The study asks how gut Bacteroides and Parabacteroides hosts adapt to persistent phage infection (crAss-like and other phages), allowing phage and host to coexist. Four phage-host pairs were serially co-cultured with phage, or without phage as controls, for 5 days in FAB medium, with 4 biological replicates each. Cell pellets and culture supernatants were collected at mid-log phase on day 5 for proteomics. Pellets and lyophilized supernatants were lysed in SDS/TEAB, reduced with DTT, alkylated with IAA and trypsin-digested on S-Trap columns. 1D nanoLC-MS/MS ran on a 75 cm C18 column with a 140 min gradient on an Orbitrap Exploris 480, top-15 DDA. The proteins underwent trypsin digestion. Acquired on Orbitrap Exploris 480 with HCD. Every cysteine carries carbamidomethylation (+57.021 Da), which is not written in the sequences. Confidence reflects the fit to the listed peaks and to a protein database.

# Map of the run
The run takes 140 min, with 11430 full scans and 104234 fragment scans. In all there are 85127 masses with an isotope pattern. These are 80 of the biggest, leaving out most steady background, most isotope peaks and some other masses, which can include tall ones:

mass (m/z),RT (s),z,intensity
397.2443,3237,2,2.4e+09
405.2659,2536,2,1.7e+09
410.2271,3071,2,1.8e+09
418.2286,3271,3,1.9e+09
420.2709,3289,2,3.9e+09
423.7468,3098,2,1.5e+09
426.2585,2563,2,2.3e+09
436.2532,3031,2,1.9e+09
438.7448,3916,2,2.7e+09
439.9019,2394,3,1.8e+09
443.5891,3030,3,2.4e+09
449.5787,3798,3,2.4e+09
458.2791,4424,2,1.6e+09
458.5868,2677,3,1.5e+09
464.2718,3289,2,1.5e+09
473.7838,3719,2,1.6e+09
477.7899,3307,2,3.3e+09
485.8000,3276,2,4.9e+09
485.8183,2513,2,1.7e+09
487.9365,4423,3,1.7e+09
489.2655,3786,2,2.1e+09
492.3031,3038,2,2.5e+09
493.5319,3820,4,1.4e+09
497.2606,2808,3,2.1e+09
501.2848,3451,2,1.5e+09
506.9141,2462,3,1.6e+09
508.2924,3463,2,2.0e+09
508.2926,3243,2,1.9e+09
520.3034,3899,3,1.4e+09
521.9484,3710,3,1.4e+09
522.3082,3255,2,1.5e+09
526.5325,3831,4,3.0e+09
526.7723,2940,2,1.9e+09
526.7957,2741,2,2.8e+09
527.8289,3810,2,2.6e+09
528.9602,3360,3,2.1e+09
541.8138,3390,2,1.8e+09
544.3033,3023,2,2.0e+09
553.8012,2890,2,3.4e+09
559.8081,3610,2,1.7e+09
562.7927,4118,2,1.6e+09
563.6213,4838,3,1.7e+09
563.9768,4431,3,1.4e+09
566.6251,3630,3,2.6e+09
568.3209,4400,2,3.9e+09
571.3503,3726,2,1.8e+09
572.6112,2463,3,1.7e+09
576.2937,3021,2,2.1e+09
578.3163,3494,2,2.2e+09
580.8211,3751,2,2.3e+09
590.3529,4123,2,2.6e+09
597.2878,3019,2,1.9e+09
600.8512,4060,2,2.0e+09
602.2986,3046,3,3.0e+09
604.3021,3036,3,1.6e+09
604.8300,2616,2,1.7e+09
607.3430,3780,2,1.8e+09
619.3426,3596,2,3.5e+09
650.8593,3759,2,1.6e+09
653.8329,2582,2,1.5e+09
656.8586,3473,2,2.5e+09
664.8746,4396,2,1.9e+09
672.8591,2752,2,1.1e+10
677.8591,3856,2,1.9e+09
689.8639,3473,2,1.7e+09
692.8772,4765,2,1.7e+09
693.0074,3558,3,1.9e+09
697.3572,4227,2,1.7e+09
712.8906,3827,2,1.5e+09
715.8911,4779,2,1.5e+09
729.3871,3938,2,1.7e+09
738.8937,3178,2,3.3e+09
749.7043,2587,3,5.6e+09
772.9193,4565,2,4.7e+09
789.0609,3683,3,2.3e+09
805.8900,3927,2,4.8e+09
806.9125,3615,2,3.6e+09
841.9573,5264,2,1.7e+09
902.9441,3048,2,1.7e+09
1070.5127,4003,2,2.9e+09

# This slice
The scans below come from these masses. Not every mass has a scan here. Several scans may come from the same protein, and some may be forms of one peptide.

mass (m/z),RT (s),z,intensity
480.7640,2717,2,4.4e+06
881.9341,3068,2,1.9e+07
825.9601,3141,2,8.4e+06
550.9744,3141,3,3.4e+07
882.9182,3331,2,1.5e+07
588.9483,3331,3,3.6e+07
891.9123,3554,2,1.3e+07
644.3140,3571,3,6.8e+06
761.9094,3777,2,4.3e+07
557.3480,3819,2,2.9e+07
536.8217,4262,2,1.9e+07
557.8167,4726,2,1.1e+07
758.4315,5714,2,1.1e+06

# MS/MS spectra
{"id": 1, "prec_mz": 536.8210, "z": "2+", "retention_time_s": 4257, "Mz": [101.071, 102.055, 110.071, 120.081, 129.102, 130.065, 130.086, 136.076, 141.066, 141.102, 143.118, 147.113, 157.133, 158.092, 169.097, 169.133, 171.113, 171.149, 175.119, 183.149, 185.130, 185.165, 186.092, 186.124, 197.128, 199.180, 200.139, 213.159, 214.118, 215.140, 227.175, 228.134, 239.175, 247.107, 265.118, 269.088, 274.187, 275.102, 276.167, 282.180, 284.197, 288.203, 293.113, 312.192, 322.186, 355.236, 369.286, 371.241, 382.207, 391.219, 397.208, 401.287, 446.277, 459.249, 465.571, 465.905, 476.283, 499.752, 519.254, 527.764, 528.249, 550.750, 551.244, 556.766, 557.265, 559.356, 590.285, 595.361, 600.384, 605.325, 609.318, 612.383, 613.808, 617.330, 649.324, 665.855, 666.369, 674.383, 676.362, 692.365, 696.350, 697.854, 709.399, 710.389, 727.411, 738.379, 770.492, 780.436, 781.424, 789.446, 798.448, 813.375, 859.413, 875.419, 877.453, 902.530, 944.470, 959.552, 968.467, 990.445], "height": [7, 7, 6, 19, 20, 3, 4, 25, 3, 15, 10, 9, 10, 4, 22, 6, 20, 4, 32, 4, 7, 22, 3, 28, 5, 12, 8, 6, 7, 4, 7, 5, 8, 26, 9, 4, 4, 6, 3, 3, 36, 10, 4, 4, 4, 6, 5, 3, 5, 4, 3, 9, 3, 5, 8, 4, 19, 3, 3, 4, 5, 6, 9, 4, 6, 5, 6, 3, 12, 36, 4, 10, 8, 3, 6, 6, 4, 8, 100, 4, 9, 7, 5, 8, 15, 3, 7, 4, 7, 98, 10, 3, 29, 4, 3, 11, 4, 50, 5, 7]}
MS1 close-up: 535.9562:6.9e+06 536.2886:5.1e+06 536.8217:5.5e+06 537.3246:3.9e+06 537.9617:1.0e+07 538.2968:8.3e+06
Peak identities:
175.119	y1 +R
276.167	y2 +T
476.283	y4 +SL
605.325	y5 +E
676.362	y6 +A
789.446	y7 +L
902.530	y8 +I
959.552	y9 +G
171.113	b2 +IG
284.197	b3 +I
158.092	y1-NH3
371.241	y3-H2O
143.118	a2
355.236	internal-GILA
102.055	Imm-E
Peptide: IGILAESLTR
Conf.: firm

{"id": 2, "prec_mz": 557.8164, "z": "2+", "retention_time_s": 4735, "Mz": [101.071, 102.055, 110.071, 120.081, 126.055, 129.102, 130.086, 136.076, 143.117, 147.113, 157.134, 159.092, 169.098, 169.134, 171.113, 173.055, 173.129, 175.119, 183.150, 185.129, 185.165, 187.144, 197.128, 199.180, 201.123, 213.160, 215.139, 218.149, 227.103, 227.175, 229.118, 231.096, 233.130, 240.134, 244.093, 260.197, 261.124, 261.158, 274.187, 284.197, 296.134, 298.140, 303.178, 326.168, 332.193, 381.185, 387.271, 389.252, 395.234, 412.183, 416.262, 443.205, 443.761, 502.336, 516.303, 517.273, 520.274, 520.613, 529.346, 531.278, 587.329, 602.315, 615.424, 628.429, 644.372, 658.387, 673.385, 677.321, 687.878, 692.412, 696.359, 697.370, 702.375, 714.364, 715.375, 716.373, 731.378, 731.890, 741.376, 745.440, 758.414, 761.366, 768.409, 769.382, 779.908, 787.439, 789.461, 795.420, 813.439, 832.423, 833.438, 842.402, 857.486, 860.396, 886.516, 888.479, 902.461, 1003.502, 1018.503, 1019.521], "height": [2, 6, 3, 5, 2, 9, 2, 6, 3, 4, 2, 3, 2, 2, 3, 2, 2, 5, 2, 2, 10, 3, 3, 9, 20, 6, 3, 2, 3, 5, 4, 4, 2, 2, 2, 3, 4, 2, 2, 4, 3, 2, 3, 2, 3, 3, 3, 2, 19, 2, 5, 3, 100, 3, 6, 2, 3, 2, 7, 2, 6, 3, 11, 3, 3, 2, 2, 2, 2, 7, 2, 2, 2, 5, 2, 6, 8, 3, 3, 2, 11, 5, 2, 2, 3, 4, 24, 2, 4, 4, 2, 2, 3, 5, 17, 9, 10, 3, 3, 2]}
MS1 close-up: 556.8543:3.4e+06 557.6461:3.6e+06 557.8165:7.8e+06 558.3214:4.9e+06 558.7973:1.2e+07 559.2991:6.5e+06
Peak identities:
175.119	y1 +R
303.178	y3 +AG
416.262	y4 +I
529.346	y5 +I
692.412	y6 +Y
789.461	y7 +P
395.234	y7 2+
886.516	y8 +P
443.761	y8 2+
229.118	b2 +DI
326.168	b3 +P
201.123	a2
157.134	internal-IA-CO
185.129	internal-IA
199.180	internal-II-CO
227.175	internal-II
233.130	internal-PY-CO
261.124	internal-PY
136.076	Imm-Y
Peptide: DIPPYIIAGR
Conf.: firm
Probable co-eluting peptide: ITWEAPLMR/2 at m/z 558.80, with b2 215.139, y5 587.329, y6 716.373, y7 902.461, y8 1003.502

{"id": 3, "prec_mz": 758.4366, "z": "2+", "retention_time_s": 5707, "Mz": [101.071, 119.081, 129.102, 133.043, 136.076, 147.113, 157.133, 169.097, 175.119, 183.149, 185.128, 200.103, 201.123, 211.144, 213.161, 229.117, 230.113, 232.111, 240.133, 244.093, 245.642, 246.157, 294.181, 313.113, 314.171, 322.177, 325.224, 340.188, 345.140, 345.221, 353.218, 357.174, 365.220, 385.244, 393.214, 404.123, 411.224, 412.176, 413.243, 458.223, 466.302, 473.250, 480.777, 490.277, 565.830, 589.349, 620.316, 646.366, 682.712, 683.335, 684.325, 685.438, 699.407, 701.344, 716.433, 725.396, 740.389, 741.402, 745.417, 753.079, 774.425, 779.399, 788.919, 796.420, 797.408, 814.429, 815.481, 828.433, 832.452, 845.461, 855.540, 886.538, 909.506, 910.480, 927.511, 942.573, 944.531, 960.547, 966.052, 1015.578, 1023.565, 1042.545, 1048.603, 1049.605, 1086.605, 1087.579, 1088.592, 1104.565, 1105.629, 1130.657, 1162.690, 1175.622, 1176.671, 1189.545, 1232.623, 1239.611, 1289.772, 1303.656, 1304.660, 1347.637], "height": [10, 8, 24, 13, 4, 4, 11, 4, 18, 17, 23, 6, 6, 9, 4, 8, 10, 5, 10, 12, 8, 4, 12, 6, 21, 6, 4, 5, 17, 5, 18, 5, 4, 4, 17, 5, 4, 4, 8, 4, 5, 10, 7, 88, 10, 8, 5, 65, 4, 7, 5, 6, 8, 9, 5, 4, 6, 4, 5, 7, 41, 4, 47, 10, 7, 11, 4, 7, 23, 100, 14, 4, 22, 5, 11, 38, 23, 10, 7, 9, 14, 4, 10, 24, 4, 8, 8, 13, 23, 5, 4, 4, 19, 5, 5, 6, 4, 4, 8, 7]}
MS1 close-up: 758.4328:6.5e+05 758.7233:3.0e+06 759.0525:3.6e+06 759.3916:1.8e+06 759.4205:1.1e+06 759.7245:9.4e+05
Peak identities:
175.119	y1 +R
345.221	y3 +GL
685.438	y6 +NII
855.540	y8 +GI
942.573	y9 +S
1105.629	y10 +Y
1176.671	y11 +A
1289.772	y12 +I
340.188	b3 +EPI
411.224	b4 +A
322.177	b3-H2O
393.214	b4-H2O
136.076	Imm-Y
Peptide: EPIAYSGINIIGLR
Conf.: good
Probable co-eluting peptide: LAEVSNSIIDQCVAQGVPFAR/3 at m/z 758.72, with b2 185.128, y2 246.157, b3 314.171, y4 490.277, y5 589.349, y6 646.366, b7 701.344, y7 774.425, b8 814.429, y8 845.461, b9 927.511, y9 944.531, b10 1042.545, y10 1104.565, y11 1232.623

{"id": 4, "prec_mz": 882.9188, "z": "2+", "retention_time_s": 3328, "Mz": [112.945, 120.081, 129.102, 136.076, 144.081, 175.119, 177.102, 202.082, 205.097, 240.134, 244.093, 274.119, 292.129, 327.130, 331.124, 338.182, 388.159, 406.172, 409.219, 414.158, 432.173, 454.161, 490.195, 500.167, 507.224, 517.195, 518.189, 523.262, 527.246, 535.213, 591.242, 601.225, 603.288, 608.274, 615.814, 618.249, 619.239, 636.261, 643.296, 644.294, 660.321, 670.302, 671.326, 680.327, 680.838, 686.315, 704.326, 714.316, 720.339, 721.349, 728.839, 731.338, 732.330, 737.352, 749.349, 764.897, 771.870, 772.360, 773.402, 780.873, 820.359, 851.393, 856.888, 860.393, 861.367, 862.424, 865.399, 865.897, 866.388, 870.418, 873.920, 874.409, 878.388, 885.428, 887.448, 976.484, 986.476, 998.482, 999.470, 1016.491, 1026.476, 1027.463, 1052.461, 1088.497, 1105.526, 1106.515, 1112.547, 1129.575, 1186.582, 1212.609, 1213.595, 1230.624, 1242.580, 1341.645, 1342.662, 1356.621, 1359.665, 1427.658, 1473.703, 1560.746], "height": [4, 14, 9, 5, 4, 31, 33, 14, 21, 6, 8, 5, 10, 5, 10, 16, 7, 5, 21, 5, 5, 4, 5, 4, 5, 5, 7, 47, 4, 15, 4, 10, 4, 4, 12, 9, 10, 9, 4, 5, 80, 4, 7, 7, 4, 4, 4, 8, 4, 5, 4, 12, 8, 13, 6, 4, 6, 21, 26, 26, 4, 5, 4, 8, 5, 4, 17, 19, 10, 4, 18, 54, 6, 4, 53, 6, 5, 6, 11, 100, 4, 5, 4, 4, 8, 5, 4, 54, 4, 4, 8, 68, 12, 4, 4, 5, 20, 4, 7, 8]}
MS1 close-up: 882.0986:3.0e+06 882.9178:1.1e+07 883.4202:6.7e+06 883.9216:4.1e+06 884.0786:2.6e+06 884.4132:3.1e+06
Peak identities:
175.119	y1 +R
338.182	y2 +Y
409.219	y3 +A
523.262	y4 +N
660.321	y5 +H
773.402	y6 +I
887.448	y7 +N
1016.491	y8 +E
1129.575	y9 +I
1230.624	y10 +T
615.814	y10 2+
1359.665	y11 +E
1473.703	y12 +N
737.352	y12 2+
1560.746	y13 +S
780.873	y13 2+
205.097	b2 +GF
292.129	b3 +S
406.172	b4 +N
535.213	b5 +E
636.261	b6 +T
749.349	b7 +I
878.388	b8 +E
1242.580	b11 +NIH
1356.621	b12 +N
1427.658	b13 +A
643.296	y5-NH3
870.418	y7-NH3
998.482	y8-H2O
999.470	y8-NH3
1112.547	y9-NH3
1212.609	y10-H2O
1213.595	y10-NH3
1341.645	y11-H2O
671.326	y11-H2O 2+
728.839	y12-NH3 2+
771.870	y13-H2O 2+
772.360	y13-NH3 2+
274.119	b3-H2O
388.159	b4-H2O
518.189	b5-NH3
618.249	b6-H2O
619.239	b6-NH3
731.338	b7-H2O
861.367	b8-NH3
1088.497	b10-NH3
670.302	b12-NH3 2+
177.102	a2
507.224	a5
721.349	a7
873.920	precursor-H2O 2+
874.409	precursor-NH3 2+
202.082	internal-SN
244.093	internal-NE
331.124	internal-SNE
432.173	internal-SNET
120.081	Imm-F
136.076	Imm-Y
Peptide: GFSNETIENIHNAYR
Conf.: firm

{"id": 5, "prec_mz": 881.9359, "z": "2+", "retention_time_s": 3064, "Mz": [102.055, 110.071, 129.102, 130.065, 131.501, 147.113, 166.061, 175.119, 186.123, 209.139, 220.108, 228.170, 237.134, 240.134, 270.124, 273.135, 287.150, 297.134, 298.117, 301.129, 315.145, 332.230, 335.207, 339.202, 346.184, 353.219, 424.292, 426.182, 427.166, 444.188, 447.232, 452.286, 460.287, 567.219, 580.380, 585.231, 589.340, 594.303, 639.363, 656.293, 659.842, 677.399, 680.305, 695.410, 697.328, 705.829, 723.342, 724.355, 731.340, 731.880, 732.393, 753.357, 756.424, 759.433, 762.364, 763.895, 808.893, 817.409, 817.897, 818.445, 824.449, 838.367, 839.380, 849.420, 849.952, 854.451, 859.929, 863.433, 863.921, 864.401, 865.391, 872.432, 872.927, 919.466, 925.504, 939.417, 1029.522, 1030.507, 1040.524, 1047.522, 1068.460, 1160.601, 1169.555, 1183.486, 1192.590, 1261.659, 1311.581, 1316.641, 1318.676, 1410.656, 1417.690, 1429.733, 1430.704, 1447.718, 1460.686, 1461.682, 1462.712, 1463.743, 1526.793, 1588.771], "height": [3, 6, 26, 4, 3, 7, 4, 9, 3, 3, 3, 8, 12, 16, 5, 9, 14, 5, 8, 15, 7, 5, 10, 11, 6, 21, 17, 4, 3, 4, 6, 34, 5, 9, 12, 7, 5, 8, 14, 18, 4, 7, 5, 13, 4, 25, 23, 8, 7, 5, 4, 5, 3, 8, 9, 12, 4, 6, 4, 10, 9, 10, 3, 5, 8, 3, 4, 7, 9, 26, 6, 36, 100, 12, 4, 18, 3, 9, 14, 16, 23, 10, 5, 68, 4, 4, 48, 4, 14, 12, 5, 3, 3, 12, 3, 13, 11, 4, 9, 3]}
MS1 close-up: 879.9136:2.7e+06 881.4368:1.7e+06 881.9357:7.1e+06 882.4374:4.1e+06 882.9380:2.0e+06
Peak identities:
147.113	y1 +K
332.230	y3 +GK
460.287	y4 +Q
759.433	y7 +GLE
919.466	y8 +C
1047.522	y9 +Q
1160.601	y10 +I
1261.659	y11 +T
1318.676	y12 +G
659.842	y12 2+
1447.718	y13 +E
817.409	y14 2+ +W
315.145	b2 +QW
444.188	b3 +E
129.102	y1-H2O
1029.522	y9-H2O
1030.507	y9-NH3
1430.704	y13-NH3
808.893	y14-NH3 2+
297.134	b2-H2O
298.117	b2-NH3
426.182	b3-H2O
427.166	b3-NH3
585.231	b5-NH3
697.328	b6-H2O
287.150	a2
872.432	precursor-H2O 2+
872.927	precursor-NH3 2+
102.055	Imm-E
Peptide: QWEGTIQCGLEQGKK via the M+1 peak
Conf.: firm

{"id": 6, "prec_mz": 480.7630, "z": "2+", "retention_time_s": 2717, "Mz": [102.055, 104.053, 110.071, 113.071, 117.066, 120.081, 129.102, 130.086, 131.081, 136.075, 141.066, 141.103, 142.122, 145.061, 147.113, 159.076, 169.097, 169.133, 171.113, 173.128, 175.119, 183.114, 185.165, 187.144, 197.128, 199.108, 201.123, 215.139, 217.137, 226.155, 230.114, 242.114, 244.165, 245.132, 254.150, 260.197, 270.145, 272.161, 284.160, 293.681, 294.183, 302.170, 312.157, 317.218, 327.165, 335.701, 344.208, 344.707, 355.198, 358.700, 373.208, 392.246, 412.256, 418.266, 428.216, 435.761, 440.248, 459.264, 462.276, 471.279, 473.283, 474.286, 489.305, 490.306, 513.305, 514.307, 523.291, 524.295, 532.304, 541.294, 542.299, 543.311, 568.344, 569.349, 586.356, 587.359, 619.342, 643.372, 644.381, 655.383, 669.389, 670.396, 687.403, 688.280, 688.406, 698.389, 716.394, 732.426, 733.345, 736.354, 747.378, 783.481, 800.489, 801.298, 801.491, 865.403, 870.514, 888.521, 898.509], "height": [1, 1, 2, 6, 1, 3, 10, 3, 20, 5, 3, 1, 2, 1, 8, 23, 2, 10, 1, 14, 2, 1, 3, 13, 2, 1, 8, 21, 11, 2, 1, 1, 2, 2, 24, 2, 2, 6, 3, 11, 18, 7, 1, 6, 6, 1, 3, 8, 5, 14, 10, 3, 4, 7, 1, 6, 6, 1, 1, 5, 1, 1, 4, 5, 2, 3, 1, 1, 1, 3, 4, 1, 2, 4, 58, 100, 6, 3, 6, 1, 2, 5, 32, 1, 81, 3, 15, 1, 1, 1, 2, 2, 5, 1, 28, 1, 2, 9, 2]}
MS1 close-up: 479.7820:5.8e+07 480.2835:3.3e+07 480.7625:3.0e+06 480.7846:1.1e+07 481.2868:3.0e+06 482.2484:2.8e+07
Peak identities:
147.113	y1 +K
260.197	y2 +L
532.304	y5 +ASN
619.342	y6 +S
716.394	y7 +P
358.700	y7 2+
245.132	b2 +IM
129.102	y1-H2O
130.086	y1-NH3
698.389	y7-H2O
217.137	a2
104.053	Imm-M
Peptide: IMPSASNLK
Conf.: fair
Probable co-eluting peptide: ASITPATGIK/2 at m/z 479.78, with b2 159.076, b3 272.161, y3 317.218, b4 373.208, y4 418.266, y5 489.305, b6 541.294, y6 586.356, y7 687.403, y8 800.489

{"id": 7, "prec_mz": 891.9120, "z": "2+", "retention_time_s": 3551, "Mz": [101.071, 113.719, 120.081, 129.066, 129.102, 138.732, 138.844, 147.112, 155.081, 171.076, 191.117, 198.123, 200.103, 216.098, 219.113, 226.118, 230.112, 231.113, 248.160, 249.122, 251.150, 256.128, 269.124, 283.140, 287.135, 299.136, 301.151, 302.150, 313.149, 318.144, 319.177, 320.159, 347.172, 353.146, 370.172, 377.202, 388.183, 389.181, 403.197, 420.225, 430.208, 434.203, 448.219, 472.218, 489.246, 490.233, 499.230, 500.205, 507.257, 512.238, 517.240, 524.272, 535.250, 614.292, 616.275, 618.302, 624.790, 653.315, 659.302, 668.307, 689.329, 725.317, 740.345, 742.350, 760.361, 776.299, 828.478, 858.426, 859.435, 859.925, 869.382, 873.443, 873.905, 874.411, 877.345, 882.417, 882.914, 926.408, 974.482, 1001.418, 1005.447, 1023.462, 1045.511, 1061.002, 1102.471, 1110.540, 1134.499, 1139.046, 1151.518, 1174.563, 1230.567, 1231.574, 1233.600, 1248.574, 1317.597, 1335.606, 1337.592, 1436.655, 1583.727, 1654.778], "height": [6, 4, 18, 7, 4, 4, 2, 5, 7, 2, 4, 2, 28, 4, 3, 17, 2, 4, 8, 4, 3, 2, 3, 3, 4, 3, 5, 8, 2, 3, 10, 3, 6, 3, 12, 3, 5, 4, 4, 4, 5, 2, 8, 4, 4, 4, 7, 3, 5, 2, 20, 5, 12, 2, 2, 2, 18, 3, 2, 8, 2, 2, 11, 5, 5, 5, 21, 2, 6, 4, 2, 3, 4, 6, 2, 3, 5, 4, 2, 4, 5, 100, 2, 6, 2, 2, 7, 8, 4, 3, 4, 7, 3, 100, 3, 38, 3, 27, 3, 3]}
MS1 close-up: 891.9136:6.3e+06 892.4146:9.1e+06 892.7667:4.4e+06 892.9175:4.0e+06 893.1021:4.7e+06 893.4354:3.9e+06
Peak identities:
147.112	y1 +K
248.160	y2 +T
377.202	y3 +E
524.272	y4 +F
653.315	y5 +E
740.345	y6 +S
869.382	y7 +E
926.408	y8 +G
1023.462	y9 +P
512.238	y9 2+
1151.518	y10 +Q
1248.574	y11 +P
624.790	y11 2+
1335.606	y12 +S
668.307	y12 2+
1436.655	y13 +T
1583.727	y14 +F
129.066	b2 +GA
200.103	b3 +A
347.172	b4 +F
448.219	b5 +T
535.250	b6 +S
760.361	b8 +PQ
129.102	y1-H2O
1005.447	y9-H2O
1134.499	y10-NH3
1230.567	y11-H2O
616.275	y11-NH3 2+
1317.597	y12-H2O
659.302	y12-H2O 2+
430.208	b5-H2O
517.240	b6-H2O
614.292	b7-H2O
742.350	b8-H2O
101.071	a2
319.177	a4
420.225	a5
507.257	a6
882.914	precursor-H2O 2+
155.081	internal-PG
191.117	internal-AF-CO
198.123	internal-PQ-CO
219.113	internal-AF
226.118	internal-PQ
231.113	internal-FT-H2O
249.122	internal-FT
283.140	internal-QPG
302.150	internal-AFT-H2O
313.149	internal-SPQ
320.159	internal-AFT
120.081	Imm-F
Peptide: GAAFTSPQPGESEFETK
Conf.: firm

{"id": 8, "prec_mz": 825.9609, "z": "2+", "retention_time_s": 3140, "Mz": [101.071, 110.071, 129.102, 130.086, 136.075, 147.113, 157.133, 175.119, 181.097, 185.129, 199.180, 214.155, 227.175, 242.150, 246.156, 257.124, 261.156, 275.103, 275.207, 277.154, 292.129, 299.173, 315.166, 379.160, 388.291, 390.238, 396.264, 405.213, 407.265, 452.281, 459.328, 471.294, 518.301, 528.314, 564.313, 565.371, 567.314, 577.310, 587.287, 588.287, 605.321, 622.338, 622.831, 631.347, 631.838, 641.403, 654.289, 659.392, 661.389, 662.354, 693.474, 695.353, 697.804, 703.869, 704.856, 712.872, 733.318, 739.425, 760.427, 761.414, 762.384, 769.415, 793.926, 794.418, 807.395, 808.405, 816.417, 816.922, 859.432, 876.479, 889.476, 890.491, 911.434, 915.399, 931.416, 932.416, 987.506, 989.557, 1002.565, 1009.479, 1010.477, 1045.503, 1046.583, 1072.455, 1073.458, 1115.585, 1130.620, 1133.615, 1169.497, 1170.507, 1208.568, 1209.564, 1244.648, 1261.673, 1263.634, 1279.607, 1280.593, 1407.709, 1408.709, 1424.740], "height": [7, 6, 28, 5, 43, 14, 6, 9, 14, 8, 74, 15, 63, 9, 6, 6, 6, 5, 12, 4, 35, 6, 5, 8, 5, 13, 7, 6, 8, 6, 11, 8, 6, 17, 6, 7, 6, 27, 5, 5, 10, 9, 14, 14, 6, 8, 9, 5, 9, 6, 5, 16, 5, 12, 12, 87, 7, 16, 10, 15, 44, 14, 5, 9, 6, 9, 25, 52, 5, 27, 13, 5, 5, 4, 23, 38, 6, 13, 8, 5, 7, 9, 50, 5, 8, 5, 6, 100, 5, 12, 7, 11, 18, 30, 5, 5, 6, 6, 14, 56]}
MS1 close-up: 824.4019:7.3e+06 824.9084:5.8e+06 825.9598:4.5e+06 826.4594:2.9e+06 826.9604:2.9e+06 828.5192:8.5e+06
Peak identities:
147.113	y1 +K
275.207	y2 +K
388.291	y3 +L
459.328	y4 +A
661.389	y6 +SD
876.479	y8 +NT
989.557	y9 +L
1046.583	y10 +G
1133.615	y11 +S
567.314	y11 2+
1261.673	y12 +Q
631.347	y12 2+
1424.740	y13 +Y
712.872	y13 2+
769.415	y14 2+ +I
227.175	b2 +II
390.238	b3 +Y
518.301	b4 +Q
662.354	b6 +SG
889.476	b8 +LN
129.102	y1-H2O
130.086	y1-NH3
1244.648	y12-NH3
622.338	y12-H2O 2+
622.831	y12-NH3 2+
1407.709	y13-NH3
703.869	y13-H2O 2+
199.180	a2
157.133	internal-AL-CO
185.129	internal-AL
277.154	internal-IY
292.129	internal-YQ
379.160	internal-YQS
101.071	Imm-Q
136.075	Imm-Y
Peptide: IIYQSGLNTSDALKK
Conf.: firm
Probable co-eluting peptide: QIYDQLETGKVEAR/2 at m/z 825.43, with y1 175.119, b2 242.150, y2 246.156, b3 405.213, y7 760.427, y10 1130.620, y12 1408.709

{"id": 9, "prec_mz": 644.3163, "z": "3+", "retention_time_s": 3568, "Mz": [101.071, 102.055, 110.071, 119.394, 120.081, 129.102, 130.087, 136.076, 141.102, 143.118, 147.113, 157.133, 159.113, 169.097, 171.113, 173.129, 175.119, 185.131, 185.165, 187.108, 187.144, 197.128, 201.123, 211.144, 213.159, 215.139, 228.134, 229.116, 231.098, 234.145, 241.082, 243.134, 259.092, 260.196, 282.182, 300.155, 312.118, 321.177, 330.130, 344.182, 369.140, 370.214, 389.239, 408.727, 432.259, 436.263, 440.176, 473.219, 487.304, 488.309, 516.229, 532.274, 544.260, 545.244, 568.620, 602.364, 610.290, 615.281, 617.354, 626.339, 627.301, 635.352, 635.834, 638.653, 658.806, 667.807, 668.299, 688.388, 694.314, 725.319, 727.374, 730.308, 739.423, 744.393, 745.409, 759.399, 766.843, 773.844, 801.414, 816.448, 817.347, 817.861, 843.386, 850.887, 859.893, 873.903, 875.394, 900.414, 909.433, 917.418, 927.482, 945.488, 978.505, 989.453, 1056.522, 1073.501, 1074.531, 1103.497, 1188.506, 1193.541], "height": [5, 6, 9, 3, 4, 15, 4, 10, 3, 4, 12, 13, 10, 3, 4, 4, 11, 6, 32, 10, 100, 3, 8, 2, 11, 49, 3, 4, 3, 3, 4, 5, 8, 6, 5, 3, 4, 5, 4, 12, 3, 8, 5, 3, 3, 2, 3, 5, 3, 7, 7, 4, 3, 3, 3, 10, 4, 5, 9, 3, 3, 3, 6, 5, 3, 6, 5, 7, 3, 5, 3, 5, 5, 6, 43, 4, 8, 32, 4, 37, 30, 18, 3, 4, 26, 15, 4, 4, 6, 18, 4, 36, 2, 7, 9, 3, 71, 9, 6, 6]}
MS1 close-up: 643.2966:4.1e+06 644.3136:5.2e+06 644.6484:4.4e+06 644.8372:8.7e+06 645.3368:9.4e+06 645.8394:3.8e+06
Peak identities:
147.113	y1 +K
234.145	y2 +S
321.177	y3 +S
615.281	y5 +MY
730.308	y6 +D
843.386	y7 +L
1188.506	y10 +DTE
658.806	y11 2+ +K
766.843	y13 2+ +TD
859.893	y15 2+ +SV
909.433	y16 2+ +V
213.159	b2 +IV
129.102	y1-H2O
130.087	y1-NH3
850.887	y15-H2O 2+
900.414	y16-H2O 2+
282.182	b3-H2O
185.165	a2
102.055	Imm-E
136.076	Imm-Y
Peptide: IVSVTDKDTELDMYSSK
Conf.: firm
Probable co-eluting peptide: TLEEAGAEVELK/2 at m/z 644.83, with b2 215.139, y2 260.196, b3 344.182, y3 389.239, y4 488.309, b5 544.260, y5 617.354, y6 688.388, y7 745.409, y8 816.448, y9 945.488, y10 1074.531

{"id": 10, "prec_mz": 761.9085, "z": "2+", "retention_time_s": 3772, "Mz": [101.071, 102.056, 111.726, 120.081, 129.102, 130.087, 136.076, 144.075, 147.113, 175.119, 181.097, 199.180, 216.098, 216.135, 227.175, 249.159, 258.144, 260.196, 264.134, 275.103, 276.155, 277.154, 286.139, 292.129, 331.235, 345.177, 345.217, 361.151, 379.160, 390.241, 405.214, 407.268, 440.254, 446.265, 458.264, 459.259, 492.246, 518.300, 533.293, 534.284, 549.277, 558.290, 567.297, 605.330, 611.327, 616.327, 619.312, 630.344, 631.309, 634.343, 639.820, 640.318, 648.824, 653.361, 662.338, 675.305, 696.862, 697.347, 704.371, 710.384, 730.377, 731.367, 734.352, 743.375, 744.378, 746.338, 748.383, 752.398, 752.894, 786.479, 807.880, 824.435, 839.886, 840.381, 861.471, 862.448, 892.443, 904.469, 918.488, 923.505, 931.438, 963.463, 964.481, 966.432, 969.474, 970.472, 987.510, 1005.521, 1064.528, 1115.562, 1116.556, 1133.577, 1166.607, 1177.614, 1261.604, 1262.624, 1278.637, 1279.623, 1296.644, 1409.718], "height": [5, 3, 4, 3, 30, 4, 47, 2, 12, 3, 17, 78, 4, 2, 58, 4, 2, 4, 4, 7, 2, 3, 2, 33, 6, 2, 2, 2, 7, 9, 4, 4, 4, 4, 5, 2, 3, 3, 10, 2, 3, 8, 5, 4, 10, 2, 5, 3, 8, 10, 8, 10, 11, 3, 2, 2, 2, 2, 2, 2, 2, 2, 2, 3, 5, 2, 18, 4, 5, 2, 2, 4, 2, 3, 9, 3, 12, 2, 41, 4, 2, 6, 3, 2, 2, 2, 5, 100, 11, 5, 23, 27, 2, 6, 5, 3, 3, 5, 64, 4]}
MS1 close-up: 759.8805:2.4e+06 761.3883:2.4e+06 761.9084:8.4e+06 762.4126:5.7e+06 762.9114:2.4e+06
Compared with scan 8, the neutral mass is about 128.10 Da lighter. Shared peaks include that scan's b2, b3, b4 and y1. Shifted by that mass: scan 8's y6 to 533.293 (y5 here), y8 to 748.383 (y7 here), y9 to 861.471 (y8 here), y10 to 918.488 (y9 here), y11 to 1005.521 (y10 here).
Peak identities:
147.113	y1 +K
260.196	y2 +L
331.235	y3 +A
446.265	y4 +D
533.293	y5 +S
634.343	y6 +T
748.383	y7 +N
861.471	y8 +L
918.488	y9 +G
1005.521	y10 +S
1133.577	y11 +Q
567.297	y11 2+
1296.644	y12 +Y
648.824	y12 2+
1409.718	y13 +I
227.175	b2 +II
390.241	b3 +Y
518.300	b4 +Q
605.330	b5 +S
129.102	y1-H2O
130.087	y1-NH3
616.327	y6-H2O
730.377	y7-H2O
731.367	y7-NH3
987.510	y10-H2O
1115.562	y11-H2O
1116.556	y11-NH3
558.290	y11-H2O 2+
1278.637	y12-H2O
1279.623	y12-NH3
639.820	y12-H2O 2+
640.318	y12-NH3 2+
696.862	y13-NH3 2+
199.180	a2
752.894	precursor-H2O 2+
216.098	internal-QS
249.159	internal-IY-CO
258.144	internal-SGL
264.134	internal-YQ-CO
277.154	internal-IY
292.129	internal-YQ
361.151	internal-YQS-H2O
379.160	internal-YQS
405.214	internal-IYQ
492.246	internal-IYQS
101.071	Imm-Q
136.076	Imm-Y
Peptide: IIYQSGLNTSDALK
Conf.: firm

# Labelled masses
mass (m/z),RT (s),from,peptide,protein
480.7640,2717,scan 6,IMPSASNLK (uncertain),"Tat pathway signal sequence (A0A6N2VRR2), if the peptide is right"
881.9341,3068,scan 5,QWEGTIQCGLEQGKK via the M+1 peak,Tat pathway signal sequence (A0A6N2VRR2)
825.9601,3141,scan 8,IIYQSGLNTSDALKK,Acyl-ACP--UDP-N-acetylglucosamine O-acyltransferase (A0A412PA98)
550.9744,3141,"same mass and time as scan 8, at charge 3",IIYQSGLNTSDALKK,Acyl-ACP--UDP-N-acetylglucosamine O-acyltransferase (A0A412PA98)
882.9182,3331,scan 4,GFSNETIENIHNAYR,Acyl-ACP--UDP-N-acetylglucosamine O-acyltransferase (A0A412PA98)
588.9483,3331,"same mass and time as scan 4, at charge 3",GFSNETIENIHNAYR,Acyl-ACP--UDP-N-acetylglucosamine O-acyltransferase (A0A412PA98)
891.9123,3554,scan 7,GAAFTSPQPGESEFETK,a variant or close relative of Tat pathway signal sequence (A0A6N2VRR2)
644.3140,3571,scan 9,IVSVTDKDTELDMYSSK,Tat pathway signal sequence (A0A6N2VRR2)
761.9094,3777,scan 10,IIYQSGLNTSDALK,Acyl-ACP--UDP-N-acetylglucosamine O-acyltransferase (A0A412PA98)
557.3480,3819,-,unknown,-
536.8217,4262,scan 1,IGILAESLTR,Tat pathway signal sequence (A0A6N2VRR2)
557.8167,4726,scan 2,DIPPYIIAGR,Acyl-ACP--UDP-N-acetylglucosamine O-acyltransferase (A0A412PA98)
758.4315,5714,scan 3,EPIAYSGINIIGLR,Acyl-ACP--UDP-N-acetylglucosamine O-acyltransferase (A0A412PA98)

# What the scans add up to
- Scans 1, 5, 7 and 9: 4 peptides of Tat pathway signal sequence (BILFYP9_02628, A0A6N2VRR2, Bacteroides intestinalis) or of its close relatives. Scan 6 may belong here too.
- Scans 2, 3, 4, 8 and 10: 5 peptides of Acyl-ACP--UDP-N-acetylglucosamine O-acyltransferase (DWX27_08705, A0A412PA98, Bacteroides intestinalis). These scans cover residues 173-196 and 199-228 of its 255 residues.